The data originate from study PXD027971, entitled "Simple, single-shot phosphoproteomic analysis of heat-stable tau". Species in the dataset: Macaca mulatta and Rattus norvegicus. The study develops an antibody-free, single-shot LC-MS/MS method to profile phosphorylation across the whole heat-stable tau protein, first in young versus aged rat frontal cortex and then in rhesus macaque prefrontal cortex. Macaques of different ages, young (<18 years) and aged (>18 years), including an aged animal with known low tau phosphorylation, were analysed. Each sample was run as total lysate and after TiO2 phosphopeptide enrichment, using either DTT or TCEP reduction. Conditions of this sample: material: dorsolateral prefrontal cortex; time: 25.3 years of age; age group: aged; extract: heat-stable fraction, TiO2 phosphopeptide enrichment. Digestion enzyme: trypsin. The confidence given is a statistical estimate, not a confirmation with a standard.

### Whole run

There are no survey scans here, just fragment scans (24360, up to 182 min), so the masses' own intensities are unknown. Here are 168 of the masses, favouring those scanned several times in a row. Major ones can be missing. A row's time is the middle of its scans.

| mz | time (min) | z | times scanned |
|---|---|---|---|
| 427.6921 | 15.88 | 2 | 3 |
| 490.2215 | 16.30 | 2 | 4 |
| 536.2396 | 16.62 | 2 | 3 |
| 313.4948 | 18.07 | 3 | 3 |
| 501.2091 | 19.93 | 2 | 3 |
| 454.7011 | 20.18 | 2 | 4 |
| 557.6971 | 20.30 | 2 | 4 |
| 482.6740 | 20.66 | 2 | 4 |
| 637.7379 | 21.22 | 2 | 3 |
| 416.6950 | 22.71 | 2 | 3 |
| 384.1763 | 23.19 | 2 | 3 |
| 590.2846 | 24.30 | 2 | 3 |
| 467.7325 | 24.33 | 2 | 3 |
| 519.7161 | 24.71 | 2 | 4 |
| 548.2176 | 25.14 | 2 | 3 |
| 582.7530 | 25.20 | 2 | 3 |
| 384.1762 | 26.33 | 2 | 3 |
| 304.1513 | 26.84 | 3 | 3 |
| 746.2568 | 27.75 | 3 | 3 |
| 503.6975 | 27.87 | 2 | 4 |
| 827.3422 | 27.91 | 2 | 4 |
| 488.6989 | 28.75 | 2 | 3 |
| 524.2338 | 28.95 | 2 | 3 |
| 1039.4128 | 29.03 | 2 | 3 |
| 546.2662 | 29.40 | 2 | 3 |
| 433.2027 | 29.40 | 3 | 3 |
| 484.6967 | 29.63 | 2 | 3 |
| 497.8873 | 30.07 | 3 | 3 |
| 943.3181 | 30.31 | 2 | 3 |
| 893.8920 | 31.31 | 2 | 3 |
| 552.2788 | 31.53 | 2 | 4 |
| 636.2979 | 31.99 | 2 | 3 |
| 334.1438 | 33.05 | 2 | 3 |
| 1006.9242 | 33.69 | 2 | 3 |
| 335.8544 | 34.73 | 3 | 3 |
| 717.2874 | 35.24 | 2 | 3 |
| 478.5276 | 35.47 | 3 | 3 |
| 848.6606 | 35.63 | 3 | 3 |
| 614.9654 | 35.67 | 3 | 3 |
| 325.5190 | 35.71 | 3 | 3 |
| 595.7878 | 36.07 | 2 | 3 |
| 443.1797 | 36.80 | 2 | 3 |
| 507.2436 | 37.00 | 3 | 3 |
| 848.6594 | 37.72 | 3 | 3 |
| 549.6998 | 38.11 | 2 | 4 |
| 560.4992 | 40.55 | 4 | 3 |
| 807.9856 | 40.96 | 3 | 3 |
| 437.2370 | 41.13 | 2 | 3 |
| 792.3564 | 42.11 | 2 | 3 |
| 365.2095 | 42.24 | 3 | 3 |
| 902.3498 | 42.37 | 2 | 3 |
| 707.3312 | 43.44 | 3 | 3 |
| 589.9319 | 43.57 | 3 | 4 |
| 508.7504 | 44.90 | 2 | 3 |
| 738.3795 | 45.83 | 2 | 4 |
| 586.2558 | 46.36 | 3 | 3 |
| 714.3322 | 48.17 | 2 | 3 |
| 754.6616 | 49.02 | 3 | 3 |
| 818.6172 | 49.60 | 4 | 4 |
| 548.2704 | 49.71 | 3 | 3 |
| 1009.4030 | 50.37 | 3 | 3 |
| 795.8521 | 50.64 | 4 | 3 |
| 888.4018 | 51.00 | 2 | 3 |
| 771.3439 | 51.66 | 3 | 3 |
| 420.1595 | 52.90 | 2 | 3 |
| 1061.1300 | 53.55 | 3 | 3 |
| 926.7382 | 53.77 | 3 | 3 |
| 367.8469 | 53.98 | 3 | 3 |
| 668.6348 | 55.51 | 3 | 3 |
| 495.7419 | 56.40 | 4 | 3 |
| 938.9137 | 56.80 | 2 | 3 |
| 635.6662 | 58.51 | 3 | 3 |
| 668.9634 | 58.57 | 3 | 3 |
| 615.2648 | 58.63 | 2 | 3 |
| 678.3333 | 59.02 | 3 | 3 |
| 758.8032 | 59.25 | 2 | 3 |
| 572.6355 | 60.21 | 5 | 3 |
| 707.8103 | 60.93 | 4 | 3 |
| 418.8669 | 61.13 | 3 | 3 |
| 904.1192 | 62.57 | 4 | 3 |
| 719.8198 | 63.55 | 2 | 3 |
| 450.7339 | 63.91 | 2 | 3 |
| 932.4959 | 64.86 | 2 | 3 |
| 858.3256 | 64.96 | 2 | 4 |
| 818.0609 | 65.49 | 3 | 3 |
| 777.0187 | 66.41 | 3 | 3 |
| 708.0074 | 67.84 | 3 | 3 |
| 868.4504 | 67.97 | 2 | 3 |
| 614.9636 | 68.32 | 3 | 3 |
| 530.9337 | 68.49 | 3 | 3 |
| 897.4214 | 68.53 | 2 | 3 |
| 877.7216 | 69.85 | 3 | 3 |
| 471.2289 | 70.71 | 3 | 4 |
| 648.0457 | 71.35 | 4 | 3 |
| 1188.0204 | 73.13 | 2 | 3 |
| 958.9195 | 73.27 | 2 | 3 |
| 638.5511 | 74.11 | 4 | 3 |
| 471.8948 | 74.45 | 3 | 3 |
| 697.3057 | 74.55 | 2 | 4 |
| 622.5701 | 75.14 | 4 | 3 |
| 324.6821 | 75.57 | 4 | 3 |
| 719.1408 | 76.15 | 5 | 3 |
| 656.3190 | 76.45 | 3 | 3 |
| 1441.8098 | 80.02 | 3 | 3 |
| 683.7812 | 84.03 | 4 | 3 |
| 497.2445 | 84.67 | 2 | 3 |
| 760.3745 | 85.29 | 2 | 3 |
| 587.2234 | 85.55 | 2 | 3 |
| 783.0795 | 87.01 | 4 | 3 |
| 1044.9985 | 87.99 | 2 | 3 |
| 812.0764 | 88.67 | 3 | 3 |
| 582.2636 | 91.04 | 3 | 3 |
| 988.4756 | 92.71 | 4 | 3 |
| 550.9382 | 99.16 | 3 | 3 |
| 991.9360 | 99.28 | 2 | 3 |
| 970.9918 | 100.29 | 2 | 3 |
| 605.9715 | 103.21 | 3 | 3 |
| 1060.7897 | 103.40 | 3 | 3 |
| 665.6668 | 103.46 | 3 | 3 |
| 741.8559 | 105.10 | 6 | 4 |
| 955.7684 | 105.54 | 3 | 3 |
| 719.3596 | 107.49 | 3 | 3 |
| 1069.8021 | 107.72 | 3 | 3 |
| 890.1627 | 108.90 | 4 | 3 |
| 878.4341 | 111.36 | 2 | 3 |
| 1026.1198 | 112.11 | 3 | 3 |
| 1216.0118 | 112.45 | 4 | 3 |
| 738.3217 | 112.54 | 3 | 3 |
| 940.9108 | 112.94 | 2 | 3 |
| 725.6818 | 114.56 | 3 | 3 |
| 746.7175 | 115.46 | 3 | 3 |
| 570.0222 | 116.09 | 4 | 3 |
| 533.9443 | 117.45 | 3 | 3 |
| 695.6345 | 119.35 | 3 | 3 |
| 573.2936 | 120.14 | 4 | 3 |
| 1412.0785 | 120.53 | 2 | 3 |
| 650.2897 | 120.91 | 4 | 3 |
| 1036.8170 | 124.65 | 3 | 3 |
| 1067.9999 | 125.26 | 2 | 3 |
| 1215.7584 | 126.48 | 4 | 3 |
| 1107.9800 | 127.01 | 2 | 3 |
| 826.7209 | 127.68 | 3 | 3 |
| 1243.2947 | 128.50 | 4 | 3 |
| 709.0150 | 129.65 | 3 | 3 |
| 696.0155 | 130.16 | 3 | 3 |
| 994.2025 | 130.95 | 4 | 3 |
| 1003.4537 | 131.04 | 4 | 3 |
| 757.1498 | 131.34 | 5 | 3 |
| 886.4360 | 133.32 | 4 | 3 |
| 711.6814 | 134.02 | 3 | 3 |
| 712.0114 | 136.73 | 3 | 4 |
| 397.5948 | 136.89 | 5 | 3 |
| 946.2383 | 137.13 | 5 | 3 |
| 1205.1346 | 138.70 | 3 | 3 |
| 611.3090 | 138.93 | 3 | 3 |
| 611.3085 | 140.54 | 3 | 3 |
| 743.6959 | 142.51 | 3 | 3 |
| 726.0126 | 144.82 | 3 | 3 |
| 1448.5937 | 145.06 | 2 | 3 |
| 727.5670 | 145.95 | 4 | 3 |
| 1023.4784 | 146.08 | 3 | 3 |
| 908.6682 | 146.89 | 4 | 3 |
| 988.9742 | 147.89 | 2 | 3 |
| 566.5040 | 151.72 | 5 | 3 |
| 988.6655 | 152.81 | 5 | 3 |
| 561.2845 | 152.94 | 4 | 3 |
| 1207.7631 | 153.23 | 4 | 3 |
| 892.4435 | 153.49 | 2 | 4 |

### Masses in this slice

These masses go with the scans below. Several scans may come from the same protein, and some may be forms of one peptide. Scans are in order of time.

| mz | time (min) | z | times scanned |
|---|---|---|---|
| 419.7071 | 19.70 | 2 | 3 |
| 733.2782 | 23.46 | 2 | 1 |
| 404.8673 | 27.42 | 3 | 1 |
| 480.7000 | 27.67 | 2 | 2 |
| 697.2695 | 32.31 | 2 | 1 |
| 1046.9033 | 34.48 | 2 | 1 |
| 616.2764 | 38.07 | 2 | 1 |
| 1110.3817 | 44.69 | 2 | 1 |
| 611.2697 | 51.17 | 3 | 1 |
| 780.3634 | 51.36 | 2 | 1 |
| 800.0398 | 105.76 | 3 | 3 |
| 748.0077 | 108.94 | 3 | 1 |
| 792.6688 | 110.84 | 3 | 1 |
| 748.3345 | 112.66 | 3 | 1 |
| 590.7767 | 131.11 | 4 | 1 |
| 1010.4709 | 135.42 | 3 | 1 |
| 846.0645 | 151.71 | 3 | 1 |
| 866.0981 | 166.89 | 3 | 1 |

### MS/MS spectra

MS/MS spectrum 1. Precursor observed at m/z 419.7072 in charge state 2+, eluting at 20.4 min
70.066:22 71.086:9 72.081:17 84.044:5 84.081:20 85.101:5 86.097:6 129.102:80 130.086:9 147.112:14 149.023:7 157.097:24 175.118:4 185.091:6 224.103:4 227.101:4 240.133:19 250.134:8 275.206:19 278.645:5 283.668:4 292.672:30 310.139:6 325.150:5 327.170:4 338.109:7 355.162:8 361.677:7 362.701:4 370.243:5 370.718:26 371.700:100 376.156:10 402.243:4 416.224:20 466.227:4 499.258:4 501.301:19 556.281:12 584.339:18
Best match: GVT[Phospho]PEKK
Confidence: confident, 98%
From: PNMA-like protein 2 (PNMAL2, I2CXE0)
Assigned peaks: y_1 147.112; y_2 275.206; y_4 501.301; b_2 157.097; b_3 338.109; y_1-NH3 130.086; y_5-H3PO4 584.339; y_5-H3PO4++ 292.672; b_3-H3PO4 240.133; b_5-H3PO4 466.227; a_2 129.102; parent-H3PO4++ 370.718; internal-PE 227.101; imm. P 70.066; imm. V 72.081; imm. E-H2O 84.044; imm. K-NH3 84.081

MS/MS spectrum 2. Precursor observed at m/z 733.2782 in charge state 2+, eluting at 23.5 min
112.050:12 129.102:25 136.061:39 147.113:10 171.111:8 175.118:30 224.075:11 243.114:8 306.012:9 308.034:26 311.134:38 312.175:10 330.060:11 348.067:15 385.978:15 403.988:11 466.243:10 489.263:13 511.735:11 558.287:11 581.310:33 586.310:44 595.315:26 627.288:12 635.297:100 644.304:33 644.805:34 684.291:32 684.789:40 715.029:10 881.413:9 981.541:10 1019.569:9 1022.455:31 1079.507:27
Best match: KY[Phospho]TM[Oxidation]Y[Phospho]HGPHR
Confidence: unlikely, 20%
Other contenders: KY[Phospho]T[Phospho]M[Oxidation]YHGPHR, unlikely, 20%; KYT[Phospho]M[Oxidation]Y[Phospho]HGPHR, unlikely, 15%; none of these, possible, 45%
The site of the modification is ambiguous.
From: Forkhead box R2 (Foxr2, A0ABK0M4U4, Rattus norvegicus), if the peptide is right
Assigned peaks, taking the likeliest candidate: y_1 175.118; y_2 312.175; y_4 466.243; parent-H3PO4++ 684.291; parent-H3PO4++ isotope 684.789

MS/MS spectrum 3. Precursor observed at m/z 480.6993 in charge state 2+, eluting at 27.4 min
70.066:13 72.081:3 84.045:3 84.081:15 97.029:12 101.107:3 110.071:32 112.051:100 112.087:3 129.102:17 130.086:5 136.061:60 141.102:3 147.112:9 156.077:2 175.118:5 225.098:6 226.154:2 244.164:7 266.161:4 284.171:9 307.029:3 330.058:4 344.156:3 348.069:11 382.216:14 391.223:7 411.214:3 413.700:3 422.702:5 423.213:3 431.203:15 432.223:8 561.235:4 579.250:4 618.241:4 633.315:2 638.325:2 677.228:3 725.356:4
Best match: HSS[Phospho]LGDHK
Confidence: probable, 95%
Other contenders: HS[Phospho]SLGDHK, unlikely, 5%
The site of the modification is ambiguous.
From: SLIT-ROBO Rho GTPase activating protein 3 (SRGAP3, F7HDV0)
Assigned peaks, taking the likeliest candidate: y_1 147.112; y_2 284.171; b_2 225.098; b_6 677.228; y_1-H2O 129.102; y_1-NH3 130.086; y_2-H2O 266.161; y_6-H3PO4 638.325; y_7-H3PO4 725.356; b_6-H3PO4 579.250; imm. K-NH3 84.081; imm. K 101.107; imm. H 110.071

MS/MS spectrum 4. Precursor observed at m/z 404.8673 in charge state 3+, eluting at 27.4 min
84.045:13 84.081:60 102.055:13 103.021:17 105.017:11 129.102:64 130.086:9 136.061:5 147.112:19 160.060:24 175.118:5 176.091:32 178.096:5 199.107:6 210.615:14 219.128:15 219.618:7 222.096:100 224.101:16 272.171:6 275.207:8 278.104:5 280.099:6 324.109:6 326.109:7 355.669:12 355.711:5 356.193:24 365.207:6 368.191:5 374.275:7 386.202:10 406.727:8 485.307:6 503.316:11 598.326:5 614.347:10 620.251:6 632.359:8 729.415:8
Best match: KSST[Phospho]PEEVKK
Confidence: likely, 80%
Other contenders: KSS[Phospho]TPEEVKK, unlikely, 10%; KS[Phospho]STPEEVKK, unlikely, 5%
The site of the modification is ambiguous.
From: Cofilin 1 (CFL1, A0A1D5RAM4)
Assigned peaks, taking the likeliest candidate: y_1 147.112; y_2 275.207; y_3 374.275; y_4 503.316; y_5 632.359; y_6 729.415; y_6++ 365.207; y_1-H2O 129.102; y_1-NH3 130.086; y_4-H2O 485.307; y_5-H2O 614.347; y_7-H3PO4++ 406.727; b_2-NH3 199.107; b_4-H3PO4 386.202; imm. E-H2O 84.045; imm. K-NH3 84.081; imm. E 102.055

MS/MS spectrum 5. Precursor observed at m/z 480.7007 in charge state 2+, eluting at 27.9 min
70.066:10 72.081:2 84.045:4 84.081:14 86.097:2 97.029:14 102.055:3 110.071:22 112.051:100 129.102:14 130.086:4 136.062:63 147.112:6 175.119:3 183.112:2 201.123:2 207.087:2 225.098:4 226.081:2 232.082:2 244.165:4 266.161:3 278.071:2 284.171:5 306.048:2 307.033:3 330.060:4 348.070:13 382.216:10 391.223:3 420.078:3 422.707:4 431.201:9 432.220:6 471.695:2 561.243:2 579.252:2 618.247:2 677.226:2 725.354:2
The same precursor as scan 3. The peaks in common include that scan's b_2, b_6, y_1 and y_2.
Best match: HSS[Phospho]LGDHK
Confidence: possible, 60%
Other contenders: HS[Phospho]SLGDHK, unlikely, 30%
The site of the modification is ambiguous.
From: SLIT-ROBO Rho GTPase activating protein 3 (SRGAP3, F7HDV0)
Assigned peaks, taking the likeliest candidate: y_1 147.112; y_2 284.171; b_2 225.098; b_6 677.226; y_1-H2O 129.102; y_1-NH3 130.086; y_2-H2O 266.161; y_7-H3PO4 725.354; b_2-H2O 207.087; b_6-H3PO4 579.252; parent-H2O++ 471.695; imm. K-NH3 84.081; imm. L/I 86.097; imm. H 110.071

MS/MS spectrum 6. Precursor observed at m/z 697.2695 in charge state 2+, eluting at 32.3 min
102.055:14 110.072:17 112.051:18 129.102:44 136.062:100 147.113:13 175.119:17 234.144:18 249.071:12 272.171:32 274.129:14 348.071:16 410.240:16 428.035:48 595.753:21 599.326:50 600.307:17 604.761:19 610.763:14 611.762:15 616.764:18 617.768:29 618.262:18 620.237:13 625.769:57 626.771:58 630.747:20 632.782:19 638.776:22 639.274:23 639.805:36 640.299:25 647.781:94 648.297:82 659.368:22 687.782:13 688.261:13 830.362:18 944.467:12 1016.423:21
Best match: KRDAEDDGEEDD
Confidence: probable, 90%
From: Acidic leucine-rich nuclear phosphoprotein 32 family member E (Anp32e, Q5XIE0, Rattus norvegicus)
Assigned peaks: y_2 249.071; b_5 600.307; b_7 830.362; b_9 1016.423; b_11++ 630.747; parent-H2O++ 688.261; imm. E 102.055

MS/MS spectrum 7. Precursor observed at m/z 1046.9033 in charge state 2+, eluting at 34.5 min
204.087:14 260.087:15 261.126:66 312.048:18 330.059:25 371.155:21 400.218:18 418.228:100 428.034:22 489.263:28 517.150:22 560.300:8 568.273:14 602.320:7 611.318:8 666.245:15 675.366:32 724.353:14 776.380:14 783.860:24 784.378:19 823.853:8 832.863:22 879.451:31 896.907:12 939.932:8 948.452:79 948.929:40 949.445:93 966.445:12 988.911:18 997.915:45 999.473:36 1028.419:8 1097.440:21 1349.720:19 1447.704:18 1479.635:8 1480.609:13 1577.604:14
Best match: SDGAPASDS[Phospho]KPGS[Phospho]SEAAPSSK
Confidence: possible, 40%
Other contenders: SDGAPAS[Phospho]DSKPGS[Phospho]SEAAPSSK, unlikely, 35%; SDGAPASDS[Phospho]KPGSS[Phospho]EAAPSSK, unlikely, 5%; SDGAPAS[Phospho]DSKPGSS[Phospho]EAAPSSK, unlikely, 5%; none of these, unlikely, 15%
The site of the modification is ambiguous.
From: Brain abundant membrane attached signal protein 1 (BASP1, H9ERL9)
Assigned peaks, taking the likeliest candidate: y_4 418.228; y_5 489.263; y_6 560.300; y_8 776.380; y_11 1097.440; b_3 260.087; y_4-H2O 400.218; y_11-H3PO4 999.473; y_17-H3PO4++ 832.863; b_17-H3PO4 1577.604; parent-H3PO4++ 997.915; internal-PASD 371.155; internal-PASDS[Phospho]K 666.245

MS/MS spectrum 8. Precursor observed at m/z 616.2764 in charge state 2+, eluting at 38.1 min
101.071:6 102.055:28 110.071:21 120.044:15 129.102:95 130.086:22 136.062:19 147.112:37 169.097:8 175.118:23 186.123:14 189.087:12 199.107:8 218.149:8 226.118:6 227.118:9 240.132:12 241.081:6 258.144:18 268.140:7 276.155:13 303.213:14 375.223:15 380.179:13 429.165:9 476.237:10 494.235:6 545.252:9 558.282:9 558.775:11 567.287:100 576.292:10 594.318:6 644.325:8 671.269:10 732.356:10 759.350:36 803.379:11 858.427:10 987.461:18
Best match: [Gln->pyro-Glu]-QRAHS[Phospho]VDVEK
Confidence: confident, 99%
From: Centriole, cilia and spindle associated protein (CCSAP, F6SB46)
Assigned peaks: y_1 147.112; y_2 276.155; y_3 375.223; b_2 268.140; b_4 476.237; b_7++ 429.165; y_1-H2O 129.102; y_1-NH3 130.086; y_2-H2O 258.144; b_5-H3PO4 545.252; b_6-H3PO4 644.325; b_7-H3PO4 759.350; b_7-H3PO4++ 380.179; b_8-H3PO4 858.427; b_9-H3PO4 987.461; b_9-H3PO4++ 494.235; parent-H3PO4++ 567.287; imm. Q 101.071; imm. E 102.055; imm. H 110.071

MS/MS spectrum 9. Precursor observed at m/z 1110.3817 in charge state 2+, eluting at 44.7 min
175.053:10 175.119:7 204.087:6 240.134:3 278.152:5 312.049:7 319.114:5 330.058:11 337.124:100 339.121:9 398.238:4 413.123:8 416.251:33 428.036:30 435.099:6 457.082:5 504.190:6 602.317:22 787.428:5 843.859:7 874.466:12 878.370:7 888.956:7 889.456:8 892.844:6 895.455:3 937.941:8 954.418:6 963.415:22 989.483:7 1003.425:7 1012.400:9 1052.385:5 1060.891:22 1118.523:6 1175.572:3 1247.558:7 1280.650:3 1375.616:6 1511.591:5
Best match: GLS[Phospho]GS[Phospho]S[Phospho]EDEEDSGKGEPTAK
Confidence: probable, 85%
Other contenders: none of these, unlikely, 15%
From: HIRA interacting protein 3 (HIRIP3, F6UD07)
Assigned peaks: y_4 416.251; y_6 602.317; y_8 787.428; y_9 874.466; y_10 989.483; y_11 1118.523; y_12 1247.558; y_4-H2O 398.238; y_17-H3PO4++ 892.844; b_3-H3PO4 240.134

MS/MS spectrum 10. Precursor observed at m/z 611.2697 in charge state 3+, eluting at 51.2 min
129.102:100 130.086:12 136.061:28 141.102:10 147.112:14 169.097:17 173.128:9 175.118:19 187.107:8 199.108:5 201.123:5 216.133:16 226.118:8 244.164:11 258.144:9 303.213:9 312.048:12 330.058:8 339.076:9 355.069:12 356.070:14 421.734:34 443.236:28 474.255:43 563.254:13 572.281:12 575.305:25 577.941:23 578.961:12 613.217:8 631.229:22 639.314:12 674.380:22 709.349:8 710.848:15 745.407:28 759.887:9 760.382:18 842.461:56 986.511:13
Best match: SSSS[Phospho]SSSGVGSPAVTPTEK
Confidence: unlikely, 15%
Other contenders: SS[Phospho]SSSSSGVGSPAVTPTEK, unlikely, 15%; SSSSS[Phospho]SSGVGSPAVTPTEK, unlikely, 15%; SSSSSS[Phospho]SGVGSPAVTPTEK, unlikely, 10%; none of these, possible, 45%
The site of the modification is ambiguous.
From: SLIT-ROBO Rho GTPase activating protein 3 (SRGAP3, F7HDV0), if the peptide is right
Assigned peaks, taking the likeliest candidate: y_1 147.112; y_4 474.255; y_5 575.305; y_7 745.407; y_8 842.461; y_8++ 421.734; y_10 986.511; y_1-H2O 129.102; y_1-NH3 130.086; y_2-H2O 258.144

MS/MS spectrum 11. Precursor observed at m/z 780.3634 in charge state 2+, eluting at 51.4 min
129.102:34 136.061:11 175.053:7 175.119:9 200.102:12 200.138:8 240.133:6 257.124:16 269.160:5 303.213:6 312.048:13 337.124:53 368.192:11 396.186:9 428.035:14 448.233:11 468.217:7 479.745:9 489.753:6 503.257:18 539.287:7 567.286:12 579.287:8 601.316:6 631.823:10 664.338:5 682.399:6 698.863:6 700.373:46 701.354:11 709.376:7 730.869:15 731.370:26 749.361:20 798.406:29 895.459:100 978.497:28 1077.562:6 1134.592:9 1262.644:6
Best match: AQGAGVT[Phospho]PPPTPSGSR
Confidence: confident, 99%
From: Pyridoxal-dependent decarboxylase domain-containing protein 1 (PDXDC1, A0A1D5R7U8)
Assigned peaks: y_1 175.119; y_5 503.257; y_7 701.354; y_8 798.406; y_9 895.459; y_9++ 448.233; b_2 200.102; b_3 257.124; y_10-H3PO4 978.497; y_10-H3PO4++ 489.753; y_11-H3PO4 1077.562; y_11-H3PO4++ 539.287; y_12-H3PO4 1134.592; y_14-H3PO4 1262.644; y_14-H3PO4++ 631.823; b_7-H3PO4 567.286; b_8-H3PO4 664.338; parent-H3PO4++ 731.370

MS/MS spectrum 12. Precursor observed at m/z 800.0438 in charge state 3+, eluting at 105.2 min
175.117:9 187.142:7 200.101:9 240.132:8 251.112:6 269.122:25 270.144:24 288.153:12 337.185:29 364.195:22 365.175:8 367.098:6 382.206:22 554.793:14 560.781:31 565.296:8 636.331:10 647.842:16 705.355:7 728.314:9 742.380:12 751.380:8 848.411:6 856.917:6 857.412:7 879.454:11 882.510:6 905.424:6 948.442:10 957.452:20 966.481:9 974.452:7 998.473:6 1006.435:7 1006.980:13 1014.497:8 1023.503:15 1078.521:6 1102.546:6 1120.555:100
Best match: SSIVSNS[Phospho]SFDSVPVSLHDERR
Confidence: possible, 55%
Other contenders: SSIVSNSS[Phospho]FDSVPVSLHDERR, unlikely, 35%
The site of the modification is ambiguous.
From: Rap guanine nucleotide exchange factor 2 (RAPGEF2, A0A1D5Q7Y4)
Assigned peaks, taking the likeliest candidate: y_1 175.117; y_9++ 554.793; y_11++ 647.842; y_12++ 705.355; y_17++ 1006.435; b_3 288.153; y_15-H3PO4++ 856.917; y_17-H3PO4++ 957.452; y_18-H3PO4++ 1006.980; b_3-H2O 270.144; y_15-H3PO4++ isotope 857.412

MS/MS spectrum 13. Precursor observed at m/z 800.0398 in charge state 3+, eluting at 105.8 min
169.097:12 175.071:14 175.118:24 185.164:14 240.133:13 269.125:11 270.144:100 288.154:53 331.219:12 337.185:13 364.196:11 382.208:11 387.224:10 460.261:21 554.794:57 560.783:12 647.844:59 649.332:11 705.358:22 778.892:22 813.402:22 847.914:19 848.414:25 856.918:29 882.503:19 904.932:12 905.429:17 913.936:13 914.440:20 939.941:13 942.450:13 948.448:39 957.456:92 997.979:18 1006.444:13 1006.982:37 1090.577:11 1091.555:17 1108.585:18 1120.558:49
Best match: SSIVSNSS[Phospho]FDSVPVSLHDERR
Confidence: probable, 95%
Other contenders: SSIVSNS[Phospho]SFDSVPVSLHDERR, unlikely, 5%
The site of the modification is ambiguous.
From: Rap guanine nucleotide exchange factor 2 (RAPGEF2, A0A1D5Q7Y4)
Assigned peaks, taking the likeliest candidate: y_1 175.118; y_2 331.219; y_3 460.261; y_9 1108.585; y_9++ 554.794; y_11++ 647.844; y_12++ 705.358; y_13++ 778.892; y_17++ 1006.444; b_2 175.071; b_3 288.154; b_4 387.224; y_9-H2O 1090.577; y_9-NH3 1091.555; y_14-H3PO4++ 813.402; y_15-H3PO4++ 856.918; y_16-H3PO4++ 913.936; y_17-H3PO4++ 957.456; y_18-H3PO4++ 1006.982; b_3-H2O 270.144; internal-PVSLHD 649.332; y_16-H3PO4++ isotope 914.440

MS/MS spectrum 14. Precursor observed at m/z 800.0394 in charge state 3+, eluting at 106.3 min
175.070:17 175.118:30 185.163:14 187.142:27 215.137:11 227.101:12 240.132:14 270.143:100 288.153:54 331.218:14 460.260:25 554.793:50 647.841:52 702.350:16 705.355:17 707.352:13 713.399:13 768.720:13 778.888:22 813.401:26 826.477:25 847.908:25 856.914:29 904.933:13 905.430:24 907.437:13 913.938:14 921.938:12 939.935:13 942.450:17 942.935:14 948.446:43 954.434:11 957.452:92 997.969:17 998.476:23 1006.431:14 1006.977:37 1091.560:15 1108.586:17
The same precursor as scan 13. Shared peaks include that scan's y_2, y_3, y_9, y_9++, y_11++, y_12++, y_13++ and y_17++.
Best match: SSIVSNSS[Phospho]FDSVPVSLHDERR
Confidence: probable, 90%
Other contenders: SSIVSNS[Phospho]SFDSVPVSLHDERR, unlikely, 5%
The site of the modification is ambiguous.
From: Rap guanine nucleotide exchange factor 2 (RAPGEF2, A0A1D5Q7Y4)
Assigned peaks, taking the likeliest candidate: y_1 175.118; y_2 331.218; y_3 460.260; y_9 1108.586; y_9++ 554.793; y_11++ 647.841; y_12++ 705.355; y_13++ 778.888; y_17++ 1006.431; b_2 175.070; b_3 288.153; y_9-NH3 1091.560; y_14-H3PO4++ 813.401; y_15-H3PO4++ 856.914; y_16-H3PO4++ 913.938; y_17-H3PO4++ 957.452; y_18-H3PO4++ 1006.977; b_3-H2O 270.143

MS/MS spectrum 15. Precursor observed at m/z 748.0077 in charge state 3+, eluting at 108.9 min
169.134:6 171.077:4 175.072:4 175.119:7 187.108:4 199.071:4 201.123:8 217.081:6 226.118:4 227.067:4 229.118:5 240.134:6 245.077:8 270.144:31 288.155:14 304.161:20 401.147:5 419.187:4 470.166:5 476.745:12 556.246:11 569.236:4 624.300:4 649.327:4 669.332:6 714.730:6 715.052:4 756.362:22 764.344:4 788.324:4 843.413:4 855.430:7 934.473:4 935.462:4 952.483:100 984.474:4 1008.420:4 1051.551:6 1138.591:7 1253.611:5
Best match: SSIVSNS[Phospho]SFDSVPVSLHDER
Confidence: possible, 40%
Other contenders: SSIVS[Phospho]NSSFDSVPVSLHDER, unlikely, 30%; SSIVSNSS[Phospho]FDSVPVSLHDER, unlikely, 25%
The site of the modification is ambiguous.
From: Rap guanine nucleotide exchange factor 2 (RAPGEF2, A0A1D5Q7Y4)
Assigned peaks, taking the likeliest candidate: y_1 175.119; y_2 304.161; y_3 419.187; y_4 556.246; y_5 669.332; y_6 756.362; y_7 855.430; y_8 952.483; y_8++ 476.745; y_9 1051.551; y_10 1138.591; y_11 1253.611; b_2 175.072; b_3 288.155; y_8-H2O 934.473; y_8-NH3 935.462; b_3-H2O 270.144; internal-VS 187.108; internal-SI 201.123; internal-DE-CO 217.081; internal-DE-H2O 227.067; internal-DE 245.077; internal-PVSLHD 649.327

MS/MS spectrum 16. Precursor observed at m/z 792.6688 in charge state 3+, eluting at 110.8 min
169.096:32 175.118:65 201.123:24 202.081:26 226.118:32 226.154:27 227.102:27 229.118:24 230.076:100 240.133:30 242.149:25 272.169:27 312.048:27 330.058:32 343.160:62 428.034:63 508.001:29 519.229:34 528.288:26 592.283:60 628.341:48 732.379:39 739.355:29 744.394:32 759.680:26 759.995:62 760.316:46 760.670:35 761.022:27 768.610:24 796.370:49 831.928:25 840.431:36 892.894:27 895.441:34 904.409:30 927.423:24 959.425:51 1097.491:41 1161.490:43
Best match: NDLQS[Phospho]PTEHISDYGFGGVM[Oxidation]GR
Confidence: likely, 75%
Other contenders: NDLQSPT[Phospho]EHISDYGFGGVM[Oxidation]GR, unlikely, 10%
The site of the modification is ambiguous.
From: SLIT-ROBO Rho GTPase activating protein 3 (SRGAP3, F7HDV0)
Assigned peaks, taking the likeliest candidate: y_1 175.118; y_6 592.283; y_7 739.355; y_8 796.370; y_9 959.425; y_11 1161.490; b_2 230.076; b_3 343.160; y_6-CH4SO 528.288; y_8-CH4SO 732.379; y_9-CH4SO 895.441; y_11-CH4SO 1097.491; y_17-H3PO4++ 904.409; a_2 202.081; parent-H3PO4+++ 759.995

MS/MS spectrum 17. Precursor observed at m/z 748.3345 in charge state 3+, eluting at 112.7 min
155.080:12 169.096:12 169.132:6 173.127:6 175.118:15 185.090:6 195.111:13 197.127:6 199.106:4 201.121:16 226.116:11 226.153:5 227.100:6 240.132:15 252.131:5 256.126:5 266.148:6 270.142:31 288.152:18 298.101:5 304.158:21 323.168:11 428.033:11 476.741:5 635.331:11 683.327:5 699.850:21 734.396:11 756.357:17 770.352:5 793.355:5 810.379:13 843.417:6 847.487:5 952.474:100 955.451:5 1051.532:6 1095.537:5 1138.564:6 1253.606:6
Best match: SSIVSNS[Phospho]SFDSVPVSLHDER at M+1
Confidence: unlikely, 25%
Other contenders: SSIVSN[Deamidated]S[Phospho]SFDSVPVSLHDER, unlikely, 20%; SSIVS[Phospho]NSSFDSVPVSLHDER at M+1, unlikely, 20%; SSIVSNSS[Phospho]FDSVPVSLHDER at M+1, unlikely, 20%; none of these, unlikely, 15%
From: Rap guanine nucleotide exchange factor 2 (RAPGEF2, A0A1D5Q7Y4)
Assigned peaks, taking the likeliest candidate: y_1 175.118; y_2 304.158; y_6 756.357; y_8 952.474; y_8++ 476.741; y_9 1051.532; y_10 1138.564; y_11 1253.606; b_3 288.152; b_3-H2O 270.142; internal-VP-CO 169.132; internal-SI-CO 173.127; internal-VP 197.127; internal-SI 201.121

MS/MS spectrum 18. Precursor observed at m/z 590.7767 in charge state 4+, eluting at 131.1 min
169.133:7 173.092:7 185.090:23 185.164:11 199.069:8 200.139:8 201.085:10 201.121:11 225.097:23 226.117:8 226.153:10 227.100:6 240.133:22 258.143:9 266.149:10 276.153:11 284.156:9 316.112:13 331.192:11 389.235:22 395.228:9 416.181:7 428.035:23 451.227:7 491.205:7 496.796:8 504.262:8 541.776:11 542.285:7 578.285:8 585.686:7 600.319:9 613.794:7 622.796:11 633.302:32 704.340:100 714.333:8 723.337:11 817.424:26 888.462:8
Best match: HSSLGDHKS[Phospho]LEAEALAEDIEK at M+1
Confidence: possible, 50%
Other contenders: HSS[Phospho]LGDHKSLEAEALAEDIEK at M+1, possible, 40%
The site of the modification is ambiguous.
From: SLIT-ROBO Rho GTPase activating protein 3 (SRGAP3, F7HDV0)
Assigned peaks, taking the likeliest candidate: y_2 276.153; y_3 389.235; y_4 504.262; y_5 633.302; y_6 704.340; y_7 817.424; y_8 888.462; b_2 225.097; b_13+++ 491.205; y_2-H2O 258.143; b_12-H3PO4++ 622.796; internal-EA-CO 173.092; internal-EA 201.085; internal-SL 201.121; internal-AED 316.112

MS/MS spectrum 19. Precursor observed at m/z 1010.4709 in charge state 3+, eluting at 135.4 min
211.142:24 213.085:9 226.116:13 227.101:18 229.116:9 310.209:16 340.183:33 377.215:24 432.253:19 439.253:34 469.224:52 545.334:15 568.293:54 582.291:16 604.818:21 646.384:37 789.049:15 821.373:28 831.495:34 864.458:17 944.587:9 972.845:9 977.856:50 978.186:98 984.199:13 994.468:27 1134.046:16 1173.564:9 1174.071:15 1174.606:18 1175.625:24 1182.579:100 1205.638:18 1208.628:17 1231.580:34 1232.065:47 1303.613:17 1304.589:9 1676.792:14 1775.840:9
Best match: VPLEEPPLS[Phospho]PDVEEEDDDLGKTLAVSR
Confidence: probable, 90%
From: Anion exchange protein (SLC4A3, I2CUS0)
Assigned peaks: y_4 432.253; y_5 545.334; y_6 646.384; y_8 831.495; y_9 944.587; y_15 1676.792; y_16 1775.840; y_18++ 994.468; y_22++ 1231.580; b_3 310.209; b_4 439.253; b_5 568.293; y_21-H3PO4++ 1134.046; y_22-H3PO4++ 1182.579; internal-PL 211.142; internal-PD 213.085; internal-EP 227.101; internal-VE 229.116; internal-PLE 340.183; internal-PLEE 469.224

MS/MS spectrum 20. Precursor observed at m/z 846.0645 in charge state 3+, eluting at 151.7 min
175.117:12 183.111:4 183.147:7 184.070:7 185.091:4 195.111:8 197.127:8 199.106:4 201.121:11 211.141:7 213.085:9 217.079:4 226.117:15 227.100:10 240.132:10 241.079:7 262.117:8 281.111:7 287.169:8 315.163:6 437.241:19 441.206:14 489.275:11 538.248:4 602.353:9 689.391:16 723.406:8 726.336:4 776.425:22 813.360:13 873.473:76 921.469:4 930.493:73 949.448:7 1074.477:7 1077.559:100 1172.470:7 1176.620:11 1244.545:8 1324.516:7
Best match: GSGLGS[Phospho]PTSSFNSTVFGPSSLNSLR
Confidence: likely, 80%
Other contenders: GSGLGSPTS[Phospho]SFNSTVFGPSSLNSLR, unlikely, 10%; GSGLGSPTSS[Phospho]FNSTVFGPSSLNSLR, unlikely, 5%
The site of the modification is ambiguous.
From: Forkhead box O3 (FOXO3, F6UMX8)
Assigned peaks, taking the likeliest candidate: y_1 175.117; y_4 489.275; y_5 602.353; y_6 689.391; y_7 776.425; y_8 873.473; y_8++ 437.241; y_9 930.493; y_10 1077.559; y_11 1176.620; b_4 315.163; b_12 1172.470; b_3-H2O 184.070; b_6-H3PO4 441.206; b_7-H3PO4 538.248; b_9-H3PO4 726.336; b_10-H3PO4 813.360; b_12-H3PO4 1074.477; a_4 287.169; internal-TV-H2O 183.111; internal-PS 185.091; internal-PT 199.106; internal-TV 201.121; internal-FN 262.117

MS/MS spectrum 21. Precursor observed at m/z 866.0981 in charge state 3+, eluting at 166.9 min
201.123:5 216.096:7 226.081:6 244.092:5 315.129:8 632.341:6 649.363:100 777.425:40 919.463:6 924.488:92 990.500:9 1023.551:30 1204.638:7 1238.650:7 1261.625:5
Best match: SSS[Phospho]APLIHGLSDLSQVFQPYTLR
Confidence: unlikely, 25%
Other contenders: SS[Phospho]SAPLIHGLSDLSQVFQPYTLR, unlikely, 20%; S[Phospho]SSAPLIHGLSDLSQVFQPYTLR, unlikely, 20%; SSSAPLIHGLS[Phospho]DLSQVFQPYTLR, unlikely, 15%; none of these, unlikely, 20%
The site of the modification is ambiguous.
From: PABIR family member 2 (PABIR2, A0A5F8AHZ2)
Assigned peaks, taking the likeliest candidate: y_5 649.363; y_6 777.425; y_7 924.488; y_8 1023.551; y_10 1238.650; y_5-NH3 632.341; b_3-H3PO4 244.092; b_4-H3PO4 315.129; internal-LS 201.123; internal-SQ 216.096

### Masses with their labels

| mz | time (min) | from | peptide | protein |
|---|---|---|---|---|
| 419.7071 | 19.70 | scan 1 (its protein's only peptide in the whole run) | GVT[Phospho]PEKK | PNMAL2 (rests on one peptide) |
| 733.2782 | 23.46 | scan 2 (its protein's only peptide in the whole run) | KY[Phospho]TM[Oxidation]Y[Phospho]HGPHR (only a guess) | Foxr2, if the peptide is right (rests on one peptide) |
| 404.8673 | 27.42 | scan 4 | KSST[Phospho]PEEVKK (site uncertain) | CFL1 |
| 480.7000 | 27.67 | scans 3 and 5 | HSS[Phospho]LGDHK (site uncertain) | SRGAP3 |
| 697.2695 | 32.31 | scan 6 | KRDAEDDGEEDD | Anp32e |
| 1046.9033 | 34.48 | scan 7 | SDGAPASDS[Phospho]KPGS[Phospho]SEAAPSSK (site uncertain) | BASP1 |
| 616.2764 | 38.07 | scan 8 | [Gln->pyro-Glu]-QRAHS[Phospho]VDVEK | CCSAP |
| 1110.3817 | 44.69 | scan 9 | GLS[Phospho]GS[Phospho]S[Phospho]EDEEDSGKGEPTAK | HIRIP3 |
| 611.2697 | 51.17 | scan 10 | SSSS[Phospho]SSSGVGSPAVTPTEK (only a guess) | SRGAP3, if the peptide is right |
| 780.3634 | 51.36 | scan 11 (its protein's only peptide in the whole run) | AQGAGVT[Phospho]PPPTPSGSR | PDXDC1 (rests on one peptide) |
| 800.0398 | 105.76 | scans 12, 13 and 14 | SSIVSNSS[Phospho]FDSVPVSLHDERR (site uncertain) | RAPGEF2 |
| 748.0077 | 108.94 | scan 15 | SSIVSNS[Phospho]SFDSVPVSLHDER (site uncertain) | RAPGEF2 |
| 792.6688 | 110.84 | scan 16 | NDLQS[Phospho]PTEHISDYGFGGVM[Oxidation]GR (site uncertain) | SRGAP3 |
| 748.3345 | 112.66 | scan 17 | SSIVSNS[Phospho]SFDSVPVSLHDER at M+1 (modification uncertain) | RAPGEF2 |
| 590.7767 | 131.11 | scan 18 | HSSLGDHKS[Phospho]LEAEALAEDIEK at M+1 (site uncertain) | SRGAP3 |
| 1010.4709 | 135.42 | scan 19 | VPLEEPPLS[Phospho]PDVEEEDDDLGKTLAVSR | SLC4A3 |
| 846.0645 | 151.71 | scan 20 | GSGLGS[Phospho]PTSSFNSTVFGPSSLNSLR (site uncertain) | FOXO3 |
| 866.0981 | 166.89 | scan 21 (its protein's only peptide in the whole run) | SSS[Phospho]APLIHGLSDLSQVFQPYTLR (site uncertain) | PABIR2 (rests on one peptide) |

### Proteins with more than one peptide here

- Scans 3, 5, 16 and 18: 3 peptides of SLIT-ROBO Rho GTPase activating protein 3 (SRGAP3, F7HDV0). These scans cover residues 838-858 and 951-971 of its 1104 residues. Scan 10 may belong here too.
- Scans 12, 13, 14, 15 and 17: 2 peptides of Rap guanine nucleotide exchange factor 2 (RAPGEF2, A0A1D5Q7Y4). These scans cover residues 1354-1374 of its 1701 residues.